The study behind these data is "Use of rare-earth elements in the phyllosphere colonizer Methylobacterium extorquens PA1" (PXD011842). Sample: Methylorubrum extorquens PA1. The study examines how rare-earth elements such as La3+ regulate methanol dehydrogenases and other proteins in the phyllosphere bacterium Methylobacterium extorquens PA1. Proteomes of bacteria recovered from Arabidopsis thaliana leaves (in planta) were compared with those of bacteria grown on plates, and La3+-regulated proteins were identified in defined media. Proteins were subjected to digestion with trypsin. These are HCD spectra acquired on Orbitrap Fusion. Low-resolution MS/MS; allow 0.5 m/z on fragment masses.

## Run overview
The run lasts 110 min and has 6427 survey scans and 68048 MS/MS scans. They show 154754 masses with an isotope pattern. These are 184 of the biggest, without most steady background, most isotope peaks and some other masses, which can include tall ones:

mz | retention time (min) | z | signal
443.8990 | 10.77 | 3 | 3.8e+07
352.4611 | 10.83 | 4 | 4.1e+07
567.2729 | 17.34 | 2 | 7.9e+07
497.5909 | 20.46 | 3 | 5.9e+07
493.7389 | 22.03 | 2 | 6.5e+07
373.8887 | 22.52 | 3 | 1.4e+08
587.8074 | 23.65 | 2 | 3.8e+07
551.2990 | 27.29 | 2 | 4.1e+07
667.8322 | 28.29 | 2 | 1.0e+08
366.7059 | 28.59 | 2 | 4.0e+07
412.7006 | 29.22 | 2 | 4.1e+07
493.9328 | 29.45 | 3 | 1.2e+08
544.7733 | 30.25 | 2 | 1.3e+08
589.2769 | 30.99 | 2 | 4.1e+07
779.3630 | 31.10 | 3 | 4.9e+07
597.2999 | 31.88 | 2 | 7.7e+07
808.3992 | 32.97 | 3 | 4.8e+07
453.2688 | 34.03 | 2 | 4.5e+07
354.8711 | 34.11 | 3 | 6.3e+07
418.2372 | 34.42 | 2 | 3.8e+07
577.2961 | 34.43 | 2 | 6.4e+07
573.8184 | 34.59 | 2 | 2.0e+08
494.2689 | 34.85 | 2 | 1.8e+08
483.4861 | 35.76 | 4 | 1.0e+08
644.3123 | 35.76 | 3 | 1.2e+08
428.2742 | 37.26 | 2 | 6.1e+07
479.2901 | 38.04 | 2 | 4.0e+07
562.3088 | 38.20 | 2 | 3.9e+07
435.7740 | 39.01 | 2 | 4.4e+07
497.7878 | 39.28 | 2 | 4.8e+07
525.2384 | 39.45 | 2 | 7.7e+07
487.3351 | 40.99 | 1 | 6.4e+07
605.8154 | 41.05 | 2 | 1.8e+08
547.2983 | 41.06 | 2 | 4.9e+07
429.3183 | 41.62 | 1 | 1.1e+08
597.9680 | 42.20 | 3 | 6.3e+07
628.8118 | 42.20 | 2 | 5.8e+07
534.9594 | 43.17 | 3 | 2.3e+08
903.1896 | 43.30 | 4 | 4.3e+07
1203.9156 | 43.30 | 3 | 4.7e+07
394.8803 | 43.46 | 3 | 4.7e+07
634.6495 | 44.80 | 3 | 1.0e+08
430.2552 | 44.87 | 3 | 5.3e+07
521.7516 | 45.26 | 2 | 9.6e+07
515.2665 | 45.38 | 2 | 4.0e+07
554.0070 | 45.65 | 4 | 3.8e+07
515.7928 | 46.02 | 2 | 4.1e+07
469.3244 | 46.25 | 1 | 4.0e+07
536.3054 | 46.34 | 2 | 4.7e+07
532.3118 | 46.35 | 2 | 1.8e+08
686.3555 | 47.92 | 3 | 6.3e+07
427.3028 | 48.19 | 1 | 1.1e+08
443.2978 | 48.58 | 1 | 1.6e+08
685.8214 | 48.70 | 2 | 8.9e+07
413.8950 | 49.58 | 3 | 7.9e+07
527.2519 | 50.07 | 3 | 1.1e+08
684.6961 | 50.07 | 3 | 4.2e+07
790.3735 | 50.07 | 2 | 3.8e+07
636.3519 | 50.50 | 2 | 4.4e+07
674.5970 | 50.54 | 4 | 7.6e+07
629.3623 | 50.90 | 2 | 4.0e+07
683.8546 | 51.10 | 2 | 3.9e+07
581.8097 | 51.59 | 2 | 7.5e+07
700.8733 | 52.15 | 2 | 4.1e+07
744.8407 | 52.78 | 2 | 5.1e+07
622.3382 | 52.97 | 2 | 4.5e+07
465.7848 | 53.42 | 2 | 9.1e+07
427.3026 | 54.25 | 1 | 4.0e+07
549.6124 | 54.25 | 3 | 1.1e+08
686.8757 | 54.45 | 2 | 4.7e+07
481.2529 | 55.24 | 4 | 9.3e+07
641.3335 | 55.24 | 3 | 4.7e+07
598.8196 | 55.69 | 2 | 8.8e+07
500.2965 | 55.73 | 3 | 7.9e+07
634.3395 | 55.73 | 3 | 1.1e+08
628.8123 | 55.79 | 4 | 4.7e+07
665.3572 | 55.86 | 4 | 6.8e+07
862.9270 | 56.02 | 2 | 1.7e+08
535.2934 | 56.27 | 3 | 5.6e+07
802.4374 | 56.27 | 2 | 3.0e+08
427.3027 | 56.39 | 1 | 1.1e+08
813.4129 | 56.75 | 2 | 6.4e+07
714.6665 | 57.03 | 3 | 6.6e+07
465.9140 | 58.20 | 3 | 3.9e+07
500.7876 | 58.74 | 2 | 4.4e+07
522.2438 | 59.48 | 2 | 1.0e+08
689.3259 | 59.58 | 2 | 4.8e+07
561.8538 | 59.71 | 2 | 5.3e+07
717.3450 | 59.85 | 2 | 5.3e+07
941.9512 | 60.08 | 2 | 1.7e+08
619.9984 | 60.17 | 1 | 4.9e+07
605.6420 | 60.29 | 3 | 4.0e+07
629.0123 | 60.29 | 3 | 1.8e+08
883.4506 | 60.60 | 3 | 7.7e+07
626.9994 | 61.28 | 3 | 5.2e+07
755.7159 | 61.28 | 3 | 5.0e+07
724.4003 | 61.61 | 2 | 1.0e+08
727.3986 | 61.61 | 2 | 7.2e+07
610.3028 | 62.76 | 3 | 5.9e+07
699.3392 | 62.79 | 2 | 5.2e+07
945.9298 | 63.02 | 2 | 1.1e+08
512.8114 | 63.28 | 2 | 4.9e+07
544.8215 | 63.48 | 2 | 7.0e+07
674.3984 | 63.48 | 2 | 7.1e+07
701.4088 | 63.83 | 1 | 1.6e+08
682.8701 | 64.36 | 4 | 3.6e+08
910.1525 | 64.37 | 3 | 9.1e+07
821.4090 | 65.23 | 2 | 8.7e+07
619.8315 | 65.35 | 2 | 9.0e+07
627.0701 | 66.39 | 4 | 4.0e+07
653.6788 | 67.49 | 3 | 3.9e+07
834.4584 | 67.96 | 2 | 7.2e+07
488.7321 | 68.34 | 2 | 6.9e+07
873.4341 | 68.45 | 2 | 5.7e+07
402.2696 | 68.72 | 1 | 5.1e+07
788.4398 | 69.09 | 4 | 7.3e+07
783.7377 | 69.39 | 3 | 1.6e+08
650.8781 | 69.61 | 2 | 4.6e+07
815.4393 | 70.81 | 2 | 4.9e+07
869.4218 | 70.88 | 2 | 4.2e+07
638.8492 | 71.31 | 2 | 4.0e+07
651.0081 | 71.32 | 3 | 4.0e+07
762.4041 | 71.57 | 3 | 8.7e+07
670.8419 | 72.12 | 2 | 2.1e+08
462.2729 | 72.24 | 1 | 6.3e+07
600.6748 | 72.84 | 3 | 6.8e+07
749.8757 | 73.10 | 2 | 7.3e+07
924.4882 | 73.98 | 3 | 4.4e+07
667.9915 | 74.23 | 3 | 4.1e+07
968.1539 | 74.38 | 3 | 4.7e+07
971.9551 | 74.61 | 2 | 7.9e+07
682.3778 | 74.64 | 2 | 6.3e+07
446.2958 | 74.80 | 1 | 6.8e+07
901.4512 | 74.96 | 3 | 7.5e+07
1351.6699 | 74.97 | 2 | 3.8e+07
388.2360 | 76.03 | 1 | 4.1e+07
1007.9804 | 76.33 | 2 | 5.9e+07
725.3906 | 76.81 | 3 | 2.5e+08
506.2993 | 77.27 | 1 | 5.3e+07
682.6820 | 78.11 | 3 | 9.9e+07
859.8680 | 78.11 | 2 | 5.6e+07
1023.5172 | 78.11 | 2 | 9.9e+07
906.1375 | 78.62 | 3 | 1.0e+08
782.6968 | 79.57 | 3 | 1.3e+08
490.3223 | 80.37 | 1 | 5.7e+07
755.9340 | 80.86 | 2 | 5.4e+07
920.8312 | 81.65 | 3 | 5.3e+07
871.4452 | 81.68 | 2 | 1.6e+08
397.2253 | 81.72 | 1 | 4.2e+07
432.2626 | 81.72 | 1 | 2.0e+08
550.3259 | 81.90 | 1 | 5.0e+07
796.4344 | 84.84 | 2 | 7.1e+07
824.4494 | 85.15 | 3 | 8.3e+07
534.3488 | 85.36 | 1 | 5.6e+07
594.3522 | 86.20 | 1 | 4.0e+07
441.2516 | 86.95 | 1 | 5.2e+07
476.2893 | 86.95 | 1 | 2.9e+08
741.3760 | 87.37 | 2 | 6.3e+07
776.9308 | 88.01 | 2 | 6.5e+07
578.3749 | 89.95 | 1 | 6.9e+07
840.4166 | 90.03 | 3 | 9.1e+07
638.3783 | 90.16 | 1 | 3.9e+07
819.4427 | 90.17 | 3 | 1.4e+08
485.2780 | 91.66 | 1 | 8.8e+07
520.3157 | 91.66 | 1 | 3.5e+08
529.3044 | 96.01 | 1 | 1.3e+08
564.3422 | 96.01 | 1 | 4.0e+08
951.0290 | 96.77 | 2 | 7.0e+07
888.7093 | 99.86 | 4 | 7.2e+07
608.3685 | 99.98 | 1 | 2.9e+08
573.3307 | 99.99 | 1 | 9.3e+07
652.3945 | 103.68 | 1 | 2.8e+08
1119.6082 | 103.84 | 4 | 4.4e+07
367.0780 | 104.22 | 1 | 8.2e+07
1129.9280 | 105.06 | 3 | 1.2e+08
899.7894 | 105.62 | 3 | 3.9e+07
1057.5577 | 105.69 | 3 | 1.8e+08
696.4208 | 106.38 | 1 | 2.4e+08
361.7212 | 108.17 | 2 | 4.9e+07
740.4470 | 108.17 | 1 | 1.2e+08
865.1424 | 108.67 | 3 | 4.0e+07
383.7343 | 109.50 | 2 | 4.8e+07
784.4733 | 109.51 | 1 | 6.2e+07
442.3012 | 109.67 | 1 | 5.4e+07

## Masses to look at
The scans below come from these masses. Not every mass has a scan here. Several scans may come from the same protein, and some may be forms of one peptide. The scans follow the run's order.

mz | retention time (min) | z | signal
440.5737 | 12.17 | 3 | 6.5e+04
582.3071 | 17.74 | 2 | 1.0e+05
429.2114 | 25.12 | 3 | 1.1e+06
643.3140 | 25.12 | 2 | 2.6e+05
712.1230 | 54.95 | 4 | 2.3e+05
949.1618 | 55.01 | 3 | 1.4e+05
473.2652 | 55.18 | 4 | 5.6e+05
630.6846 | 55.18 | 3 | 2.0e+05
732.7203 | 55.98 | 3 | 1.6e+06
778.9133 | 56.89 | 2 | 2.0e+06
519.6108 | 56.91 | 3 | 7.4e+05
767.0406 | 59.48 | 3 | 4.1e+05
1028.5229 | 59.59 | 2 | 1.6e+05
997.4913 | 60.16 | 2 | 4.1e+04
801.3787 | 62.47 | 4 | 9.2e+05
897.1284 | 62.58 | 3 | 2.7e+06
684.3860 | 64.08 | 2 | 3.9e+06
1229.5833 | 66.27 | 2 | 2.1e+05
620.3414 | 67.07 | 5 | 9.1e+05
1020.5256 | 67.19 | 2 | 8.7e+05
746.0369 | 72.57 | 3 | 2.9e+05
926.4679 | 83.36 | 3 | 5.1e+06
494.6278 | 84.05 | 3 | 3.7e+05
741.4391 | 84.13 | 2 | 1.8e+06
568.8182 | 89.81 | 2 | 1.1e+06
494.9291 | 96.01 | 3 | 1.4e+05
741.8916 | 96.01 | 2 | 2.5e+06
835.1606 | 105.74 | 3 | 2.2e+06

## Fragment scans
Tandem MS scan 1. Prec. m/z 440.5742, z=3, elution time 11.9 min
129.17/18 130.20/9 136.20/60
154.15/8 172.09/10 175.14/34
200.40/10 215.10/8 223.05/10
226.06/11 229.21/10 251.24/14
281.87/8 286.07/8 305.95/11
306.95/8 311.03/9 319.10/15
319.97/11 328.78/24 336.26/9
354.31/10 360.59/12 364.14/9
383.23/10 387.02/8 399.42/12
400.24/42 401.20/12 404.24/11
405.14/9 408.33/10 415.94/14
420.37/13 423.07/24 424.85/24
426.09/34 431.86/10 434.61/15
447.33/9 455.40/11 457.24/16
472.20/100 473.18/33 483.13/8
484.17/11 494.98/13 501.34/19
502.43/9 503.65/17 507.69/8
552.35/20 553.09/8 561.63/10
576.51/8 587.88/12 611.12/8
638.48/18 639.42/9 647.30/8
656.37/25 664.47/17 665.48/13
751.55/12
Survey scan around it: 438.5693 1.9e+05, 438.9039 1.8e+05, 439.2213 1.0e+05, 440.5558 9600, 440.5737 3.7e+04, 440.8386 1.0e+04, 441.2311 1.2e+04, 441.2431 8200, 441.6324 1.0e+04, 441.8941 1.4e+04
Best candidate: RISDPSYTPKR
Estimated confidence: 99%
From: Uncharacterized protein (BK022_24945, A0A1S1P052, Methylorubrum extorquens)
Peak labels:
129.17 → a1+
136.20 → immonium Y
175.14 → y1+
286.07 → y2-NH3+
328.78 → b6++
400.24 → y3+
401.20 → y3+ M+1
424.85 → y7++
472.20 → b4+
473.18 → b4+ M+1
501.34 → y4+
656.37 → b6+
664.47 → y5+

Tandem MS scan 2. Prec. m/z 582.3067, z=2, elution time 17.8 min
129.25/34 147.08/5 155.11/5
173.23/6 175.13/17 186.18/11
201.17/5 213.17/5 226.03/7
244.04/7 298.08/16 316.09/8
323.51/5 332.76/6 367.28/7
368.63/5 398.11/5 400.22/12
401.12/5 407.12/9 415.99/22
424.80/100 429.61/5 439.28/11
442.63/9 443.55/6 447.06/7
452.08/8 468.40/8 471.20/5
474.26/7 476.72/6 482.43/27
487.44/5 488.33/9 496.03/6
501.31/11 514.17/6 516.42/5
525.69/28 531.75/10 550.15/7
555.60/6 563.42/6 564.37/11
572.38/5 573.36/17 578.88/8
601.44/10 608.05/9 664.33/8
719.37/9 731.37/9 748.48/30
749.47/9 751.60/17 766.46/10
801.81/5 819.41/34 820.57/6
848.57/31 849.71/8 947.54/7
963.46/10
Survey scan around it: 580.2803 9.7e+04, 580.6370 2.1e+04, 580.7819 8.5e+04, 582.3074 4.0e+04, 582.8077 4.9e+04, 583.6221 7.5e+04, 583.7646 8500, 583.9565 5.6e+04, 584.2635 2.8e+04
Relative to scan 1, the neutral mass is about 156.10 Da lighter. Recurring here: that scan's y1+, y3+, y4+, y5+ and y7++. Moved by the same mass: scan 1's b4+ to 316.09 (b3+ here).
Best candidate: ISDPSYTPKR
Estimated confidence: 99%
From: Uncharacterized protein (BK022_24945, A0A1S1P052, Methylorubrum extorquens)
Peak labels:
173.23 → a2+
175.13 → y1+
201.17 → b2+
298.08 → b3-H2O+
316.09 → b3+
332.76 → y5++
400.22 → y3+
424.80 → y7++
482.43 → y8++
501.31 → y4+
525.69 → y9++
573.36 → p-H2O++
664.33 → y5+
848.57 → y7+
849.71 → y7+ M+1
963.46 → y8+

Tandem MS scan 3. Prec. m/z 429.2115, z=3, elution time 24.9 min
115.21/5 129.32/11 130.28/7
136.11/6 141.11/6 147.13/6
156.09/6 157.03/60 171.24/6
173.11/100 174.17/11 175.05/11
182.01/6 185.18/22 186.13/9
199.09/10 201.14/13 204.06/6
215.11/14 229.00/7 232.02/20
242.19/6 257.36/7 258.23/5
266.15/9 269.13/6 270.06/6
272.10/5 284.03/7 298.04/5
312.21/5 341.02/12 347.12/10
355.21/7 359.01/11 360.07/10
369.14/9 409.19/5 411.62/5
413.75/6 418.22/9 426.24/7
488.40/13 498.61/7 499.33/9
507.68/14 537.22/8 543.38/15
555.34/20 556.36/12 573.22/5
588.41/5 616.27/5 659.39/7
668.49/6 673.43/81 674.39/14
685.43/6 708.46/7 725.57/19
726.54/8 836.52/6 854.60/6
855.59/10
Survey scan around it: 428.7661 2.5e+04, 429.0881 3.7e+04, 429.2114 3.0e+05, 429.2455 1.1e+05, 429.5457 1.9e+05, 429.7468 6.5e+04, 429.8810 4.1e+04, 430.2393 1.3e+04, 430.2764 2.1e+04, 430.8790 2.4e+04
Best candidate: SLAC(cam)EGIEAAHK
Estimated confidence: 99%
From: Universal stress protein (BK022_10360, A0A1S1P5Z4, Methylorubrum extorquens)
Peak labels:
147.13 → y1+
173.11 → a2+
201.14 → b2+
266.15 → y2-H2O+
272.10 → b3+
355.21 → y3+
426.24 → y4+
507.68 → y9++
537.22 → y5-H2O+
543.38 → y10++ or b5-H2O+
555.34 → y5+
668.49 → y6+
725.57 → y7+
726.54 → y7+ M+1
854.60 → y8+

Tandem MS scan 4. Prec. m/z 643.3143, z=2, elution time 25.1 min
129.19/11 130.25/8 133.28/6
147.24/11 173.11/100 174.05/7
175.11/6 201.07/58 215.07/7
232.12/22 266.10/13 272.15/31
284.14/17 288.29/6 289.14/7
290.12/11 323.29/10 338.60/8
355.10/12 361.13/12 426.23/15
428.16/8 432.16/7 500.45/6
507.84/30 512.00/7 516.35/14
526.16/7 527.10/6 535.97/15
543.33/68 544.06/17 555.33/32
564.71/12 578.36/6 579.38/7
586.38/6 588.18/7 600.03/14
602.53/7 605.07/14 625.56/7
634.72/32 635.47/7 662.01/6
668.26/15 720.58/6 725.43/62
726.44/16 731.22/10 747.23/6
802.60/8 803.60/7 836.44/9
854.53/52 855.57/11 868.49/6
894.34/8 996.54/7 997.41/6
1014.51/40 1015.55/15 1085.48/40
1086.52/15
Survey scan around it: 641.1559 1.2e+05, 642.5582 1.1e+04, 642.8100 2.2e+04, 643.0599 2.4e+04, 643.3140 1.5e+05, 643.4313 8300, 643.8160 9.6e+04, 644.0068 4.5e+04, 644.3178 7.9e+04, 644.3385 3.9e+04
Same neutral mass as scan 3, in a different charge state and at about the same time. The peaks in common include that scan's y1+, y3+, y4+, y5+, y6+, y7+, y8+ and y9++.
Best candidate: SLAC(cam)EGIEAAHK
Estimated confidence: 99%
From: Universal stress protein (BK022_10360, A0A1S1P5Z4, Methylorubrum extorquens)
Peak labels:
147.24 → y1+
173.11 → a2+
201.07 → b2+
266.10 → y2-H2O+
272.15 → b3+
284.14 → y2+
355.10 → y3+
426.23 → y4+
432.16 → b4+
507.84 → y9++
543.33 → y10++
555.33 → y5+
600.03 → y11++
634.72 → p-H2O++
668.26 → y6+
725.43 → y7+
726.44 → y7+ M+1
731.22 → b7+
836.44 → y8-H2O+
854.53 → y8+
855.57 → y8+ M+1
996.54 → y9-H2O+
1014.51 → y9+
1015.55 → y9+ M+1
1085.48 → y10+
1086.52 → y10+ M+1

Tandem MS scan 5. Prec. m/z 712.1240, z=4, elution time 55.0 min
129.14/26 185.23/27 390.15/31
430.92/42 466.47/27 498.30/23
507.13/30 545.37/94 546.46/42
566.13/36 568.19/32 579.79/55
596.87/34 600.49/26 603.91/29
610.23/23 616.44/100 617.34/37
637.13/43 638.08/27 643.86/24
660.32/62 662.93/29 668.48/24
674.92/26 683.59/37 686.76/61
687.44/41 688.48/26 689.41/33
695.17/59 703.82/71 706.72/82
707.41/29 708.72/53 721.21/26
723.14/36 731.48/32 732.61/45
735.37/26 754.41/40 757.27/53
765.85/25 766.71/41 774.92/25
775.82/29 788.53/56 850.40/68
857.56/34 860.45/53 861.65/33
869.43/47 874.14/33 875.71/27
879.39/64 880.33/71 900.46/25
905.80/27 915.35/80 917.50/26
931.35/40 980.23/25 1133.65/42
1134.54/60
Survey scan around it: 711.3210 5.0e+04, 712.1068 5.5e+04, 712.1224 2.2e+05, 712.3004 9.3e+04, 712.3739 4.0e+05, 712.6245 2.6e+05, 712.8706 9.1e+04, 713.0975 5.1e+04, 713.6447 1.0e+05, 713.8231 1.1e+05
Best candidate: RGVIAYAEASDPAKTPAETETAAGVLTR
Estimated confidence: 99%
From: Tungsten-containing formylmethanofuran dehydrogenase, subunit B (Mext_1827, A0ABF7PFG9, Methylorubrum extorquens)
Peak labels:
129.14 → a1+
430.92 → b8++
466.47 → b9++
545.37 → y5+
546.46 → y5+ M+1
616.44 → y6+
617.34 → y6+ M+1
643.86 → b19+++
660.32 → b6+
662.93 → y20+++
687.44 → y7+
708.72 → y14++
731.48 → b7+
765.85 → b15++
788.53 → y8+
850.40 → b17++
860.45 → b8+
900.46 → y9-NH3+
917.50 → y9+
1133.65 → b11+

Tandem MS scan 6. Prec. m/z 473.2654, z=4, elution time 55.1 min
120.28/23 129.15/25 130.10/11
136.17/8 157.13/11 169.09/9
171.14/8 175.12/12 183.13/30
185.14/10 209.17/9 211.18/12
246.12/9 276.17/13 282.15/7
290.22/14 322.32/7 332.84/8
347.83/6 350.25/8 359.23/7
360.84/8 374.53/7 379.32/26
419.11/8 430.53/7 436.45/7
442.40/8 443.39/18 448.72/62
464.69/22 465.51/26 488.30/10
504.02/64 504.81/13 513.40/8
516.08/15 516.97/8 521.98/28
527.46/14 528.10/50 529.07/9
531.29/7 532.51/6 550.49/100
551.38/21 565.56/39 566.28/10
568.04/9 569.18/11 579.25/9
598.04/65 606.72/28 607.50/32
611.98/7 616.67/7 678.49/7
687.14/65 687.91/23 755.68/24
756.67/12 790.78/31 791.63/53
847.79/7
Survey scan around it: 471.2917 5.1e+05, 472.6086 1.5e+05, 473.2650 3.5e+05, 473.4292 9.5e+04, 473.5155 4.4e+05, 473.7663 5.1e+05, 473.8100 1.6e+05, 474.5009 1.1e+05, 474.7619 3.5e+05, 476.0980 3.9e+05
Best candidate: VPIAHC(cam)LGLGDRLEIAR
Estimated confidence: 99%
From: 1-deoxy-D-xylulose 5-phosphate reductoisomerase (dxr, A0A2N9ASX5, Methylorubrum extorquens)
Peak labels:
157.13 → y1-H2O+
169.09 → a2+
175.12 → y1+
246.12 → y2+
282.15 → a3+
359.23 → y3+
379.32 → y6++
465.51 → y8++
488.30 → y4+
504.02 → y13+++
521.98 → y9++
528.10 → y14+++
550.49 → y10++
565.56 → y15+++
598.04 → y16+++ or y11-H2O++
606.72 → y11++
687.14 → y12++
755.68 → y13++
790.78 → y14++
847.79 → y15++

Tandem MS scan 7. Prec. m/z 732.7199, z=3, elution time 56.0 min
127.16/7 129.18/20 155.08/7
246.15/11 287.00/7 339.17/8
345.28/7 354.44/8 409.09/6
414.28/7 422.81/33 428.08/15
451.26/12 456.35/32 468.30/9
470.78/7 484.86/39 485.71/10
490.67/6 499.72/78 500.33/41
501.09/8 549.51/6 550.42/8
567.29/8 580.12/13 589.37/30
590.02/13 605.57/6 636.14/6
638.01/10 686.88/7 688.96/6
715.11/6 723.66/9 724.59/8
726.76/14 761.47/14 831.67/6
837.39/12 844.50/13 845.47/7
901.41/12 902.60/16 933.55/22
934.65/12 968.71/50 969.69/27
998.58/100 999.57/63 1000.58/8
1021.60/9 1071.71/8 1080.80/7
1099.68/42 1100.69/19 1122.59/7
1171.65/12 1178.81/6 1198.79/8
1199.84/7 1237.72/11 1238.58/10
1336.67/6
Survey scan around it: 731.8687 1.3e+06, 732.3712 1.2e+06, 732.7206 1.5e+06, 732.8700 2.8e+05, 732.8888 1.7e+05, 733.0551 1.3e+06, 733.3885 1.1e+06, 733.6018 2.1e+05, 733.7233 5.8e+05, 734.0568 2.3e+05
Best candidate: RVLVVSAEGGMVPGPSAEDVAR
Estimated confidence: 99%
From: Universal stress protein (BK022_10360, A0A1S1P5Z4, Methylorubrum extorquens)
Peak labels:
129.18 → a1+
246.15 → y2+
345.28 → y3+
422.81 → y8++
428.08 → b8++
451.26 → y9++
456.35 → b9++
468.30 → b4+
484.86 → b10++
499.72 → y10++
550.42 → b11++ or b5-NH3+
589.37 → y5+
726.76 → p-H2O+++
844.50 → y8+
845.47 → y8+ M+1
901.41 → y9+
968.71 → b10+
969.69 → b10+ M+1
998.58 → y10+
999.57 → y10+ M+1
1099.68 → b11+
1100.69 → b11+ M+1
1198.79 → b12+
1199.84 → b12+ M+1

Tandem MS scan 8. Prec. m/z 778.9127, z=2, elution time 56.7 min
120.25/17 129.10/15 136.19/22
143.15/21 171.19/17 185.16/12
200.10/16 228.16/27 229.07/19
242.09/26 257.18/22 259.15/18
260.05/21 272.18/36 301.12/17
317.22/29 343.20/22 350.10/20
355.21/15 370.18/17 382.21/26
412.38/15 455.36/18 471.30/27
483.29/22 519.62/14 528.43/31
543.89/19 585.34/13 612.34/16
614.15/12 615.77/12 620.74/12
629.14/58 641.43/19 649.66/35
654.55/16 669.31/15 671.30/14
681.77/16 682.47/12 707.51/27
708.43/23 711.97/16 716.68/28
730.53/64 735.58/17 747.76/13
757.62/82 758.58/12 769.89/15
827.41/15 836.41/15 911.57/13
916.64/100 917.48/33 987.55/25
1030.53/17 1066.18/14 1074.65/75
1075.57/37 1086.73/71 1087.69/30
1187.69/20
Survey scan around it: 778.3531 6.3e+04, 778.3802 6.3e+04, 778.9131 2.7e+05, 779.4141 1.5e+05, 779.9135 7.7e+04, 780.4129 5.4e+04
Best candidate: AAVQLSAWTTGQAPR
Estimated confidence: 99%
From: Tungsten-containing formylmethanofuran dehydrogenase, subunit B (Mext_1827, A0ABF7PFG9, Methylorubrum extorquens)
Peak labels:
143.15 → b2+
242.09 → b3+
272.18 → y2+
343.20 → y3+
370.18 → b4+
455.36 → a5+
471.30 → y4+
483.29 → b5+
528.43 → y5+
612.34 → y6-NH3+
629.14 → y6+
641.43 → b7+
730.53 → y7+
769.89 → p-H2O++
827.41 → b8+
911.57 → b9-NH3+
916.64 → y8+
917.48 → y8+ M+1
987.55 → y9+
1074.65 → y10+
1075.57 → y10+ M+1
1086.73 → b11+
1087.69 → b11+ M+1
1187.69 → y11+

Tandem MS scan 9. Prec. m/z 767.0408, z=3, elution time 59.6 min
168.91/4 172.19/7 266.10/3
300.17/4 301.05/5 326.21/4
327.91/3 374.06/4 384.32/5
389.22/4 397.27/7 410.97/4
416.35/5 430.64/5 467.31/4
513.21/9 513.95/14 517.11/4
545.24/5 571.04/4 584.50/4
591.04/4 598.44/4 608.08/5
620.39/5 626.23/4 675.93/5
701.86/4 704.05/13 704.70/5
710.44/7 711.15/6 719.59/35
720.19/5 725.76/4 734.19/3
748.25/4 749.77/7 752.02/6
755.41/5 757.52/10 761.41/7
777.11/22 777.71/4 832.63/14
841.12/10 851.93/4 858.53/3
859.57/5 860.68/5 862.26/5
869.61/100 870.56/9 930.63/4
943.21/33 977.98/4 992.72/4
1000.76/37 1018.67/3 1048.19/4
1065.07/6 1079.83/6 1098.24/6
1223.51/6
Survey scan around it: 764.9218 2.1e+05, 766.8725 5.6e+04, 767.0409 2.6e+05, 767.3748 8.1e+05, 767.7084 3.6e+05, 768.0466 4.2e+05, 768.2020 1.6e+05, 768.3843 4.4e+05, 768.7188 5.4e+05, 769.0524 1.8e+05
Best candidate: NGQDFGQDSPLDVARPADLQR
Estimated confidence: 99%
From: Uncharacterized protein (BK022_24945, A0A1S1P052, Methylorubrum extorquens)
Peak labels:
172.19 → b2+
300.17 → b3+
416.35 → y3+
513.21 → y4-H2O+ or y9++
545.24 → b5-NH3+
675.93 → y12++
704.05 → y19-H2O+++
719.59 → y13++
777.11 → y14++
841.12 → y15++
862.26 → b8+
869.61 → y16++
943.21 → y17++
1000.76 → y18++

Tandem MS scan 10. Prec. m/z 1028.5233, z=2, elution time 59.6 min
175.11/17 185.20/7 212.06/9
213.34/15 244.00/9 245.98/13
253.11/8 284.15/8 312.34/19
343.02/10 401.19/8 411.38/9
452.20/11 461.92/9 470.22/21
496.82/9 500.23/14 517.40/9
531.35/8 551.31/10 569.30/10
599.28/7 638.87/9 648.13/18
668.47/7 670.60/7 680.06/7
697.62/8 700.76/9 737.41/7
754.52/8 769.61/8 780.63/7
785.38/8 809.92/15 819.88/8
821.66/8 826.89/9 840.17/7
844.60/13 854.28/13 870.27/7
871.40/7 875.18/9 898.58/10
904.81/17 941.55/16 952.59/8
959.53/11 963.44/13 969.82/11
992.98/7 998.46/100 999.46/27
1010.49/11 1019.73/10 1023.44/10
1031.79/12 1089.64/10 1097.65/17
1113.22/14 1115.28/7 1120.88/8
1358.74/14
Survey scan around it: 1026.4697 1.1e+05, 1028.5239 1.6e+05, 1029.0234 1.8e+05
Against scan 7, the neutral mass is about 140.11 Da lighter. Recurring here: that scan's y8+ and y10+. Moved by the same mass: that scan's b11+ to 959.53 (b10+ here).
Best candidate: VLVVSAEGGM(ox)VPGPSAEDVAR
Estimated confidence: 99%
From: Universal stress protein (BK022_10360, A0A1S1P5Z4, Methylorubrum extorquens)
Peak labels:
175.11 → y1+
185.20 → a2+
213.34 → b2+
284.15 → a3+
312.34 → b3+
411.38 → b4+
551.31 → b6-H2O+
569.30 → b6+
670.60 → a7+
680.06 → y14++
737.41 → b8-H2O+
844.60 → y8+
941.55 → b10-H2O+
959.53 → b10+
998.46 → y10+
999.46 → y10+ M+1
1019.73 → p-H2O++
1097.65 → y11+
1358.74 → y14+

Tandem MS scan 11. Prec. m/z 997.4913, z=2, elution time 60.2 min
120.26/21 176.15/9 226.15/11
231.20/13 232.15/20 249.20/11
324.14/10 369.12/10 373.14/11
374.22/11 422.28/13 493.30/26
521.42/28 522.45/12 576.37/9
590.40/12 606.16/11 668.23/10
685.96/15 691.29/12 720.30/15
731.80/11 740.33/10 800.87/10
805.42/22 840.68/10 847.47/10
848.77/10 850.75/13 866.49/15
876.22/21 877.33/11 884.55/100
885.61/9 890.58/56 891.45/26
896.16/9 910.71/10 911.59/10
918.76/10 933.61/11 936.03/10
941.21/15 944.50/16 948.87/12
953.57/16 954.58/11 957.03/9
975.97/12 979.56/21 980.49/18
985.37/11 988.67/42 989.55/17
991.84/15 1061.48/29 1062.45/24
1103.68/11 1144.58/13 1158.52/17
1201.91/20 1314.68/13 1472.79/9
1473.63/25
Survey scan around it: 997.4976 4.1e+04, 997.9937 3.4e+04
Best candidate: ILPVDSEHNALAQAMGDGR
Estimated confidence: 99%
From: 1-deoxy-D-xylulose 5-phosphate reductoisomerase (dxr, A0A2N9ASX5, Methylorubrum extorquens)
Peak labels:
232.15 → y2+
324.14 → b3+
606.16 → y6+
805.42 → y8+
884.55 → y17++
910.71 → b18++
941.21 → y18++
988.67 → p-H2O++
1103.68 → y11+

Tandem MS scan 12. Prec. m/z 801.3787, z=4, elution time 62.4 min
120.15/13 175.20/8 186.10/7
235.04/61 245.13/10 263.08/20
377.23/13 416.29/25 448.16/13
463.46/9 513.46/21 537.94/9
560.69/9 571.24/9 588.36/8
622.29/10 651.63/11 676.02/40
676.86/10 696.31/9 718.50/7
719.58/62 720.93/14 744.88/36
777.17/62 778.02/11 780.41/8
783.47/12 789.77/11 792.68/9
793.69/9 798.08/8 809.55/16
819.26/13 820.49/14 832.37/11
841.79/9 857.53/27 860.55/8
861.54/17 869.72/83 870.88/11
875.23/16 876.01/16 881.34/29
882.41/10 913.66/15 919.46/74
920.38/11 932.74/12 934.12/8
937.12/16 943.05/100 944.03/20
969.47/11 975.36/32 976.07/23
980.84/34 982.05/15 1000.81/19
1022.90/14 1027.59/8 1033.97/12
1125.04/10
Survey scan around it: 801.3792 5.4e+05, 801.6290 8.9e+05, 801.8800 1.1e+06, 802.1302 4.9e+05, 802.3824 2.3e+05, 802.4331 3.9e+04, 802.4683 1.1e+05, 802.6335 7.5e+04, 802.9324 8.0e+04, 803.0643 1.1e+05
Against scan 9, the neutral mass is about 903.39 Da heavier. Shared peaks include scan 9's y3+, y12++, y13++, y14++, y16++ and y18++.
Best candidate: DFNANADRNGQDFGQDSPLDVARPADLQR
Estimated confidence: 99%
From: Uncharacterized protein (BK022_24945, A0A1S1P052, Methylorubrum extorquens)
Peak labels:
120.15 → immonium F
175.20 → y1+
235.04 → a2+
245.13 → b2-H2O+
263.08 → b2+
377.23 → b3+
416.29 → y3+
448.16 → b4+
676.02 → y12++
719.58 → y13++
777.17 → y14++
819.26 → y22+++
857.53 → y23+++
869.72 → y16++
881.34 → y24+++
919.46 → y25+++
943.05 → y17++ or y26+++
975.36 → b18++
980.84 → y27+++
1000.81 → y18++

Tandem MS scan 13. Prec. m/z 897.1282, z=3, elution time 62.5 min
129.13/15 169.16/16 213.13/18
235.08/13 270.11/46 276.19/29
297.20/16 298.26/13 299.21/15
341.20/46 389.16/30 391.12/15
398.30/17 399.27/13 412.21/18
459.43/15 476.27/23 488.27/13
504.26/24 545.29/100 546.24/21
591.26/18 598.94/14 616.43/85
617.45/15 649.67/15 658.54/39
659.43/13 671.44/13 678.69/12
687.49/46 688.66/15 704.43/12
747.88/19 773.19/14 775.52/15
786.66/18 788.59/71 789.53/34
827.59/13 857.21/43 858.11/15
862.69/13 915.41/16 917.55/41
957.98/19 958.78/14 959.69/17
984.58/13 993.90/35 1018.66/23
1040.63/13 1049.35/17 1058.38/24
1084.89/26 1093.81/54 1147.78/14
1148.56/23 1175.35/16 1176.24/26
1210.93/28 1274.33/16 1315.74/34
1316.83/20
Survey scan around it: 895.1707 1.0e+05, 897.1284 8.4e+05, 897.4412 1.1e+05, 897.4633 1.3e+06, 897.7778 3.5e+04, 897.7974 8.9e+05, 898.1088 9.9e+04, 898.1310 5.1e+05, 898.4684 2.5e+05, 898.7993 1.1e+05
Compared with scan 5, this peptide measures about 156.10 Da lighter. The peaks in common include scan 5's y5+, y6+, y7+, y8+ and y9+. Shifted by that mass: that scan's b6+ to 504.26 (b5+ here), b8+ to 704.43 (b7+ here).
Best candidate: GVIAYAEASDPAKTPAETETAAGVLTR
Estimated confidence: 99%
From: Tungsten-containing formylmethanofuran dehydrogenase, subunit B (Mext_1827, A0ABF7PFG9, Methylorubrum extorquens)
Peak labels:
129.13 → a2+
270.11 → b3+
276.19 → y2+
341.20 → b4+
389.16 → y3+
459.43 → y9++
488.27 → y4+
504.26 → b5+
545.29 → y5+
546.24 → y5+ M+1
616.43 → y6+
617.45 → y6+ M+1
658.54 → y13++
687.49 → y7+
688.66 → y7+ M+1
704.43 → b7+
773.19 → y15++
775.52 → b8+
788.59 → y8+
789.53 → y8+ M+1
827.59 → b17-H2O++
857.21 → y17++
917.55 → y9+
957.98 → y19++
993.90 → y20++
1018.66 → y10+
1058.38 → y21++
1093.81 → y22++
1147.78 → y11+
1175.35 → y23++
1210.93 → y24++
1315.74 → y13+

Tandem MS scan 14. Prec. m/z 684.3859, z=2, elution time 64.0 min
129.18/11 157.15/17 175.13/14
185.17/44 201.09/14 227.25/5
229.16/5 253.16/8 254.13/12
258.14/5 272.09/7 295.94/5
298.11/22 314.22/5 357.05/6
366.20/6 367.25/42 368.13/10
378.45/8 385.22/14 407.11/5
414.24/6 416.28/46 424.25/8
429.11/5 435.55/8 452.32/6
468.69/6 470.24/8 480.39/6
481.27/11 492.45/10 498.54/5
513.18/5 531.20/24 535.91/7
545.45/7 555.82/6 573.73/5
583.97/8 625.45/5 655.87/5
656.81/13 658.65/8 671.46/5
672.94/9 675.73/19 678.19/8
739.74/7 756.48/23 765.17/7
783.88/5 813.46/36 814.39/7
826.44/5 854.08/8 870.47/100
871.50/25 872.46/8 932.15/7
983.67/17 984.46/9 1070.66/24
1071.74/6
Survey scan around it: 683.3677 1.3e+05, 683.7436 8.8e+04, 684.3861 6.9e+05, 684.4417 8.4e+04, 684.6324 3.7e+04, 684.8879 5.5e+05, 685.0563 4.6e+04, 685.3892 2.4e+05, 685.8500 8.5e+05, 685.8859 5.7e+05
Best candidate: ALLSLGGPQN(deam)GAIR
Estimated confidence: 98%
From: Tungsten-containing formylmethanofuran dehydrogenase, subunit B (Mext_1827, A0ABF7PFG9, Methylorubrum extorquens)
Peak labels:
157.15 → a2+ or y1-H2O+
175.13 → y1+
185.17 → b2+
298.11 → b3+
367.25 → b4-H2O+
368.13 → b4-H2O+ M+1
385.22 → b4+
416.28 → y4+
480.39 → b5-H2O+
492.45 → y10++
531.20 → y5+
535.91 → y11++
675.73 → p-H2O++
756.48 → y7+
813.46 → y8+
814.39 → y8+ M+1
870.47 → y9+
871.50 → y9+ M+1
983.67 → y10+
1070.66 → y11+
1071.74 → y11+ M+1

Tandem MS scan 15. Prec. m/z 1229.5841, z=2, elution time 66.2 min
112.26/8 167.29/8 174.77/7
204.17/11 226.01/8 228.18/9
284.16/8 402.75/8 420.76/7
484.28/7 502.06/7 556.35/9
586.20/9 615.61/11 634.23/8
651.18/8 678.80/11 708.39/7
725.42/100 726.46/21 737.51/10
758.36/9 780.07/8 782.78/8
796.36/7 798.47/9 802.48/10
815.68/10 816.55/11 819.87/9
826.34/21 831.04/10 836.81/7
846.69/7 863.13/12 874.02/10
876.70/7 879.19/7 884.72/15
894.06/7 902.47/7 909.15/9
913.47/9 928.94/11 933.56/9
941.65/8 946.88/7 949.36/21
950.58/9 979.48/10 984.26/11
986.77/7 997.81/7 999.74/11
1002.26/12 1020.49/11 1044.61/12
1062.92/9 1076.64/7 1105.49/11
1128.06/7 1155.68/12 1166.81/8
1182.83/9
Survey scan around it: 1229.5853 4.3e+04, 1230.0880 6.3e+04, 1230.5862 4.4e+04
Best candidate: DSVAGGSIESVEATEAETPPENLR
Estimated confidence: 90%
From: Uncharacterized protein (BK022_24945, A0A1S1P052, Methylorubrum extorquens)
Peak labels:
284.16 → b3-H2O+
556.35 → b7-H2O+
708.39 → y6-NH3+
725.42 → y6+
726.46 → y6+ M+1
798.47 → b9-H2O+
816.55 → b9+
826.34 → y7+
986.77 → y18++
1002.26 → b11+
1155.68 → y10+

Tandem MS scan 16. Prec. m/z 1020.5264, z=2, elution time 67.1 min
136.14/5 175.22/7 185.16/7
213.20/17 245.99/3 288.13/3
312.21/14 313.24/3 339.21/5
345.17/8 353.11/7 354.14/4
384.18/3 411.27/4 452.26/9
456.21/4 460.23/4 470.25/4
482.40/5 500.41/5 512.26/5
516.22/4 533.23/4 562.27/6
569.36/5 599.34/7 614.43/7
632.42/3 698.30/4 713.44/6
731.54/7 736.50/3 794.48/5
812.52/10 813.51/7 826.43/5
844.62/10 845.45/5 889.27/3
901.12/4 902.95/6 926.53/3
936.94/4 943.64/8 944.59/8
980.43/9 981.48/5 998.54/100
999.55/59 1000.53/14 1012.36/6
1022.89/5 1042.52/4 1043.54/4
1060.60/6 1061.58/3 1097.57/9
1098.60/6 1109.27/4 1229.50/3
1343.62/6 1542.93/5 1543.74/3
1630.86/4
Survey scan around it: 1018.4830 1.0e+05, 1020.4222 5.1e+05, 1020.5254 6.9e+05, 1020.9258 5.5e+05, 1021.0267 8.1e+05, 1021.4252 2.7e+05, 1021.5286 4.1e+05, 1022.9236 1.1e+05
Compared with scan 10, the neutral mass is about 15.99 Da lighter. The peaks in common include that scan's b2+, b3+, b4+, b6+, y1+, y8+, y10+ and y11+. Moved by the same mass: scan 10's b10+ to 943.64.
Best candidate: VLVVSAEGGMVPGPSAEDVAR
Estimated confidence: 99%
From: Universal stress protein (BK022_10360, A0A1S1P5Z4, Methylorubrum extorquens)
Peak labels:
175.22 → y1+
185.16 → a2+
213.20 → b2+
312.21 → b3+
345.17 → y3+
411.27 → b4+
460.23 → y4+
470.25 → a5+
569.36 → b6+
698.30 → b7+
736.50 → y15++
794.48 → b9-H2O+
812.52 → b9+
826.43 → y8-H2O+
844.62 → y8+
845.45 → y8+ M+1
943.64 → b10+
980.43 → y10-H2O+
998.54 → y10+
999.55 → y10+ M+1
1042.52 → b11+
1097.57 → y11+
1098.60 → y11+ M+1
1542.93 → y16+
1543.74 → y16+ M+1

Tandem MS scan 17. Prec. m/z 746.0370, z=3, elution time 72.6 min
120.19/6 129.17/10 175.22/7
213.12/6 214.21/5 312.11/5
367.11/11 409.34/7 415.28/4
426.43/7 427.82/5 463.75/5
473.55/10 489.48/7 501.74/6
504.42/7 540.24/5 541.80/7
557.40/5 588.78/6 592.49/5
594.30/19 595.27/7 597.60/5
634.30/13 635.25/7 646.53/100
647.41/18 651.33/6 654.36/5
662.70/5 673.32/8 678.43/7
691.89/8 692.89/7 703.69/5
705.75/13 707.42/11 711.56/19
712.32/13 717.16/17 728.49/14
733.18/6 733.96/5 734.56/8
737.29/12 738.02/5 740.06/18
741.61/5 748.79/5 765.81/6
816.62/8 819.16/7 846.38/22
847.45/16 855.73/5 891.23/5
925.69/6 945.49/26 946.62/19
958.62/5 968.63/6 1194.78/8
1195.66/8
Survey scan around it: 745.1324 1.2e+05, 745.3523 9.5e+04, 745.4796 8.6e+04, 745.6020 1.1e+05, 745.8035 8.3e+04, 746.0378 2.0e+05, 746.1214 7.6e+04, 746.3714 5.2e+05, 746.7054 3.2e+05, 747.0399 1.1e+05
Best candidate: YRWQPDVPPGDAFLGQYAR
Estimated confidence: 99%
From: Universal stress protein (BK022_10360, A0A1S1P5Z4, Methylorubrum extorquens)
Peak labels:
120.19 → immonium F
175.22 → y1+
409.34 → y3+
427.82 → y7++
473.55 → b7++
594.30 → y5+
595.27 → y5+ M+1
634.30 → b4+
635.25 → b4+ M+1
646.53 → y12++
707.42 → y6+
740.06 → p-H2O+++
846.38 → b6+
945.49 → b7+
946.62 → b7+ M+1

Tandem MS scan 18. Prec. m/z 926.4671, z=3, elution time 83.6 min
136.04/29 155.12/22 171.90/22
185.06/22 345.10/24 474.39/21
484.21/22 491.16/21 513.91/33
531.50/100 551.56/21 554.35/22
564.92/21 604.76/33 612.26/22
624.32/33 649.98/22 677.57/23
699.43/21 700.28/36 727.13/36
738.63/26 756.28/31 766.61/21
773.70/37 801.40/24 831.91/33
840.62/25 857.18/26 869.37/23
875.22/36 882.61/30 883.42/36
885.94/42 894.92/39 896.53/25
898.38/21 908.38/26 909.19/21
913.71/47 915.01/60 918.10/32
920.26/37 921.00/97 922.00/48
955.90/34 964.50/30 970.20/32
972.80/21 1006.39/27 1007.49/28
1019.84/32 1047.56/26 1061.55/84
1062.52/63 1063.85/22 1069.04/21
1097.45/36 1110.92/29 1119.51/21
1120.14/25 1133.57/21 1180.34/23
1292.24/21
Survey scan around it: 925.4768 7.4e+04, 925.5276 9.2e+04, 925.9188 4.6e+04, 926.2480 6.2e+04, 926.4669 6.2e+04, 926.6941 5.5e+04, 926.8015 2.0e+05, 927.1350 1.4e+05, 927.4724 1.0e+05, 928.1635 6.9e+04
Best candidate: no confident match

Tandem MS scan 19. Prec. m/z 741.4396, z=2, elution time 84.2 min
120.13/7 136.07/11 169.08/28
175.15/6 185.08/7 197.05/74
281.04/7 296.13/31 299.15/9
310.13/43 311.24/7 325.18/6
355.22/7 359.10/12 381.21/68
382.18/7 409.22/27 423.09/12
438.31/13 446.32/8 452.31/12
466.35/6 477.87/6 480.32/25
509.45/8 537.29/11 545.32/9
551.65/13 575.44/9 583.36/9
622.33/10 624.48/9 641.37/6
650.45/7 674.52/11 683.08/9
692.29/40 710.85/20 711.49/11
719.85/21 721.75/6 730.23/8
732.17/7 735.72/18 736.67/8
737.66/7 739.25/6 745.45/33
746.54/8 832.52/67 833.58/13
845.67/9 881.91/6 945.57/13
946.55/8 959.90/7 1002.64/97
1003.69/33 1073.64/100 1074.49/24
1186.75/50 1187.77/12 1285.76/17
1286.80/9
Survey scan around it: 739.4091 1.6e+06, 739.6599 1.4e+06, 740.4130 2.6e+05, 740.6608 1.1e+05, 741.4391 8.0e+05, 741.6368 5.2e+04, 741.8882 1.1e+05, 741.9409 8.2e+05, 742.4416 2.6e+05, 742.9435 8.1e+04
Best candidate: VPVLAGLSAEVSALR
Estimated confidence: 99%
From: Tungsten-containing formylmethanofuran dehydrogenase, subunit B (Mext_1827, A0ABF7PFG9, Methylorubrum extorquens)
Peak labels:
169.08 → a2+
175.15 → y1+
197.05 → b2+
296.13 → b3+
381.21 → a4+
409.22 → b4+
446.32 → y4+
452.31 → a5+
480.32 → b5+
509.45 → a6+
537.29 → b6+ or y11++
545.32 → y5+
650.45 → b7+
674.52 → y6+
683.08 → y14-H2O++
692.29 → y14++
745.45 → y7+
746.54 → y7+ M+1
832.52 → y8+
833.58 → y8+ M+1
945.57 → y9+
946.55 → y9+ M+1
1002.64 → y10+
1003.69 → y10+ M+1
1073.64 → y11+
1074.49 → y11+ M+1
1186.75 → y12+
1187.77 → y12+ M+1
1285.76 → y13+
1286.80 → y13+ M+1

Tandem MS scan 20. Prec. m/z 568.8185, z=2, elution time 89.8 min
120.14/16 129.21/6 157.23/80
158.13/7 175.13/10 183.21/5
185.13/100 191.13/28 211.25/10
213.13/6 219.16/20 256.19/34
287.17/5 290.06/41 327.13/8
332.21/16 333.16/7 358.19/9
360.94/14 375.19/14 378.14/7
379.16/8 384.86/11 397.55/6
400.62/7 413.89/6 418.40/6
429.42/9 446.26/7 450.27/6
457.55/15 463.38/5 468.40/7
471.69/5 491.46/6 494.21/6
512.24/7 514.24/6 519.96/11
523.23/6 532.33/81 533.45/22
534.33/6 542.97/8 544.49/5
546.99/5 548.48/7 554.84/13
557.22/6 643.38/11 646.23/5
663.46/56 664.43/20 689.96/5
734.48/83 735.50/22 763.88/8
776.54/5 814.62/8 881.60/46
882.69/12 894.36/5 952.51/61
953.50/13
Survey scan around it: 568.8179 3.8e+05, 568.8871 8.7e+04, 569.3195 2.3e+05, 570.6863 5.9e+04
Best candidate: ALAFAMPFLR
Estimated confidence: 99%
From: Universal stress protein (BK022_10360, A0A1S1P5Z4, Methylorubrum extorquens)
Peak labels:
120.14 → immonium F
157.23 → a2+
175.13 → y1+
185.13 → b2+
256.19 → b3+
332.21 → y5++
375.19 → a4+
446.26 → a5+
514.24 → y4-H2O+
532.33 → y4+
663.46 → y5+
664.43 → y5+ M+1
734.48 → y6+
735.50 → y6+ M+1
881.60 → y7+
882.69 → y7+ M+1
952.51 → y8+
953.50 → y8+ M+1

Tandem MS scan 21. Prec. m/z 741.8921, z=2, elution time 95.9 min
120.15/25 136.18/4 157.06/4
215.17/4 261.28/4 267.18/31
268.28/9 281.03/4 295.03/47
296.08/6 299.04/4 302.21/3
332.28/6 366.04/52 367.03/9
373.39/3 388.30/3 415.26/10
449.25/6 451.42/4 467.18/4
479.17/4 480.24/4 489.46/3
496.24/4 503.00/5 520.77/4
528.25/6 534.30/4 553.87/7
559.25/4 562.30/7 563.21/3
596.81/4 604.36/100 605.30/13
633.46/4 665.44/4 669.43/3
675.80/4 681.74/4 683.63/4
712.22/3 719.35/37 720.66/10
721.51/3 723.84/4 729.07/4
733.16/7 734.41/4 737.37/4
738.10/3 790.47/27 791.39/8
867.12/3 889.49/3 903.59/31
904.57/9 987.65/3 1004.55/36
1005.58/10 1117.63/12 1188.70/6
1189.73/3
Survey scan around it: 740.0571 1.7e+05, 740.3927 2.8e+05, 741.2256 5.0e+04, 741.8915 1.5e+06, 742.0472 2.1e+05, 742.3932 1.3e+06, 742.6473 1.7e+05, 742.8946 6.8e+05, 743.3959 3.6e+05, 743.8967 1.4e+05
Best candidate: FFALTLADPFQGR
Estimated confidence: 99%
From: Tungsten-containing formylmethanofuran dehydrogenase, subunit B (Mext_1827, A0ABF7PFG9, Methylorubrum extorquens)
Peak labels:
157.06 → y1-H2O+
215.17 → y2-NH3+
267.18 → a2+
295.03 → b2+
366.04 → b3+
367.03 → b3+ M+1
479.17 → b4+
562.30 → b5-H2O+
604.36 → y5+
605.30 → y5+ M+1
665.44 → a6+
719.35 → y6+
790.47 → y7+
791.39 → y7+ M+1
903.59 → y8+
904.57 → y8+ M+1
1004.55 → y9+
1005.58 → y9+ M+1
1117.63 → y10+
1188.70 → y11+
1189.73 → y11+ M+1

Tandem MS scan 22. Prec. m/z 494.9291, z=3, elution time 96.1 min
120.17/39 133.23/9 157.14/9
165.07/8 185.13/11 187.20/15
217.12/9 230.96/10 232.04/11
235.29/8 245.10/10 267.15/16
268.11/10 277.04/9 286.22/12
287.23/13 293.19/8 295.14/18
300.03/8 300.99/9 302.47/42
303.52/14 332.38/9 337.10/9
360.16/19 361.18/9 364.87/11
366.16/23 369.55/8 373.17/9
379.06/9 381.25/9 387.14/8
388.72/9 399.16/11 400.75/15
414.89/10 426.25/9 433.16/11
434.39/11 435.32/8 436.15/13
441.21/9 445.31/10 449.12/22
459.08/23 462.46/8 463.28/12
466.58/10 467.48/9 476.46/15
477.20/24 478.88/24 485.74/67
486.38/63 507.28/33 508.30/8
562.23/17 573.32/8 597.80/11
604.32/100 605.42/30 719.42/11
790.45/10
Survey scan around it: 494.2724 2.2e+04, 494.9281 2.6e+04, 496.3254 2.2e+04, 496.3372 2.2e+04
The same neutral mass as scan 21, in a different charge state and at about the same time. The peaks in common include that scan's b2+, b3+, y5+, y6+ and y7+.
Best candidate: FFALTLADPFQGR
Estimated confidence: 99%
From: Tungsten-containing formylmethanofuran dehydrogenase, subunit B (Mext_1827, A0ABF7PFG9, Methylorubrum extorquens)
Peak labels:
120.17 → immonium F
157.14 → y1-H2O+
232.04 → y2+
267.15 → a2+
295.14 → b2+
360.16 → y3+
366.16 → b3+
507.28 → y4+
508.30 → y4+ M+1
562.23 → b10++ or b5-H2O+
604.32 → y5+
605.42 → y5+ M+1
719.42 → y6+
790.45 → y7+

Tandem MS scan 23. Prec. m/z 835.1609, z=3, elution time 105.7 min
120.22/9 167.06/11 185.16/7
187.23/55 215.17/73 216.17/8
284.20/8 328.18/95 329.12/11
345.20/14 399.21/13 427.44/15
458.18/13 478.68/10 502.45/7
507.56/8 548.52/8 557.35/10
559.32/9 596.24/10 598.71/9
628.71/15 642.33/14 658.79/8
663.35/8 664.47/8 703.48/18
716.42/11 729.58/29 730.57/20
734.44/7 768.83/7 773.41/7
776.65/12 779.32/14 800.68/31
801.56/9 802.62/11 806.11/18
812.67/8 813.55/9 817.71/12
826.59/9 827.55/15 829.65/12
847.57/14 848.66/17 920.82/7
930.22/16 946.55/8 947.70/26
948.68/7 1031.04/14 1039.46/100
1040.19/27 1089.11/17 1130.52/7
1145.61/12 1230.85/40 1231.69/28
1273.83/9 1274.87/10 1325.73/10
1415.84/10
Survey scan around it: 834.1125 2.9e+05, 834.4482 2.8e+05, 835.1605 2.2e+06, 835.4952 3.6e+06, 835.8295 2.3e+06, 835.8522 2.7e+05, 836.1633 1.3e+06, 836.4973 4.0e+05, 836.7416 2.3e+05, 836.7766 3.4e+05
Best candidate: TLLVPVTLHDALPSVFATAVLVAR
Estimated confidence: 90%
From: Universal stress protein (BK022_10360, A0A1S1P5Z4, Methylorubrum extorquens)
Peak labels:
120.22 → immonium F
187.23 → a2+
215.17 → b2+
328.18 → b3+
345.20 → y3+
427.44 → b4+
458.18 → y4+
557.35 → y5+
628.71 → y6+ or b12-H2O++
729.58 → y7+
779.32 → b15++
800.68 → y8+
801.56 → y8+ M+1
829.65 → p-H2O+++
947.70 → y9+
948.68 → y9+ M+1
1039.46 → y20++
1089.11 → y21++
1145.61 → y22++
1230.85 → y12+
1231.69 → y12+ M+1
1273.83 → b12+

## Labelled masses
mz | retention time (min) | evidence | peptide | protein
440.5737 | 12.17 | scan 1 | RISDPSYTPKR | Uncharacterized protein (A0A1S1P052)
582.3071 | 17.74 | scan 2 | ISDPSYTPKR | Uncharacterized protein (A0A1S1P052)
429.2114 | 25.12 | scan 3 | SLAC(cam)EGIEAAHK | Universal stress protein (A0A1S1P5Z4)
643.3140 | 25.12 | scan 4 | SLAC(cam)EGIEAAHK | Universal stress protein (A0A1S1P5Z4)
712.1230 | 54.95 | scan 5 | RGVIAYAEASDPAKTPAETETAAGVLTR | Tungsten-containing formylmethanofuran dehydrogenase, subunit B (A0ABF7PFG9)
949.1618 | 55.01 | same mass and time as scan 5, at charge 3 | RGVIAYAEASDPAKTPAETETAAGVLTR | Tungsten-containing formylmethanofuran dehydrogenase, subunit B (A0ABF7PFG9)
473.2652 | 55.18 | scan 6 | VPIAHC(cam)LGLGDRLEIAR | dxr
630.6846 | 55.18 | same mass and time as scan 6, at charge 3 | VPIAHC(cam)LGLGDRLEIAR | dxr
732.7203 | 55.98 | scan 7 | RVLVVSAEGGMVPGPSAEDVAR | Universal stress protein (A0A1S1P5Z4)
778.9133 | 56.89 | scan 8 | AAVQLSAWTTGQAPR | Tungsten-containing formylmethanofuran dehydrogenase, subunit B (A0ABF7PFG9)
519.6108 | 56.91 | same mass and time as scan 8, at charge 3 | AAVQLSAWTTGQAPR | Tungsten-containing formylmethanofuran dehydrogenase, subunit B (A0ABF7PFG9)
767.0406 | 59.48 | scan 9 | NGQDFGQDSPLDVARPADLQR | Uncharacterized protein (A0A1S1P052)
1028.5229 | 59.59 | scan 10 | VLVVSAEGGM(ox)VPGPSAEDVAR | Universal stress protein (A0A1S1P5Z4)
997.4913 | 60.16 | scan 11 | ILPVDSEHNALAQAMGDGR | dxr
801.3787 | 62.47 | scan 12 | DFNANADRNGQDFGQDSPLDVARPADLQR | Uncharacterized protein (A0A1S1P052)
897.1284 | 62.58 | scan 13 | GVIAYAEASDPAKTPAETETAAGVLTR | Tungsten-containing formylmethanofuran dehydrogenase, subunit B (A0ABF7PFG9)
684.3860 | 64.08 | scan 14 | ALLSLGGPQN(deam)GAIR | Tungsten-containing formylmethanofuran dehydrogenase, subunit B (A0ABF7PFG9)
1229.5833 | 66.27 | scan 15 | DSVAGGSIESVEATEAETPPENLR | Uncharacterized protein (A0A1S1P052)
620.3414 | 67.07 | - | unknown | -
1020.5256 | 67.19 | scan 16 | VLVVSAEGGMVPGPSAEDVAR | Universal stress protein (A0A1S1P5Z4)
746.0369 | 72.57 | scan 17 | YRWQPDVPPGDAFLGQYAR | Universal stress protein (A0A1S1P5Z4)
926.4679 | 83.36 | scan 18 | unknown | -
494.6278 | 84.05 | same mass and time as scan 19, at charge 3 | VPVLAGLSAEVSALR | Tungsten-containing formylmethanofuran dehydrogenase, subunit B (A0ABF7PFG9)
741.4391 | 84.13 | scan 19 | VPVLAGLSAEVSALR | Tungsten-containing formylmethanofuran dehydrogenase, subunit B (A0ABF7PFG9)
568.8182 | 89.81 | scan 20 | ALAFAMPFLR | Universal stress protein (A0A1S1P5Z4)
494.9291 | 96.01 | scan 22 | FFALTLADPFQGR | Tungsten-containing formylmethanofuran dehydrogenase, subunit B (A0ABF7PFG9)
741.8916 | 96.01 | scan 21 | FFALTLADPFQGR | Tungsten-containing formylmethanofuran dehydrogenase, subunit B (A0ABF7PFG9)
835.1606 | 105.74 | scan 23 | TLLVPVTLHDALPSVFATAVLVAR | Universal stress protein (A0A1S1P5Z4)

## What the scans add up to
- Scans 1, 2, 9, 12 and 15: 5 peptides of Uncharacterized protein (BK022_24945, A0A1S1P052, Methylorubrum extorquens). These scans cover residues 12-40 and 63-97 of its 97 residues.
- Scans 3, 4, 7, 10, 16, 17, 20 and 23: 6 peptides of Universal stress protein (BK022_10360, A0A1S1P5Z4, Methylorubrum extorquens). These scans cover residues 3-26, 103-121, 182-191 and 195-228 of its 287 residues.
- Scans 5, 8, 13, 14, 19, 21 and 22: 6 peptides of Tungsten-containing formylmethanofuran dehydrogenase, subunit B (Mext_1827, A0ABF7PFG9, Methylorubrum extorquens). These scans cover residues 28-42, 122-135, 210-237 and 323-350 of its 362 residues.
- Scans 6 and 11: 2 peptides of 1-deoxy-D-xylulose 5-phosphate reductoisomerase (dxr, A0A2N9ASX5, Methylorubrum extorquens). These scans cover residues 144-162 and 266-282 of its 392 residues.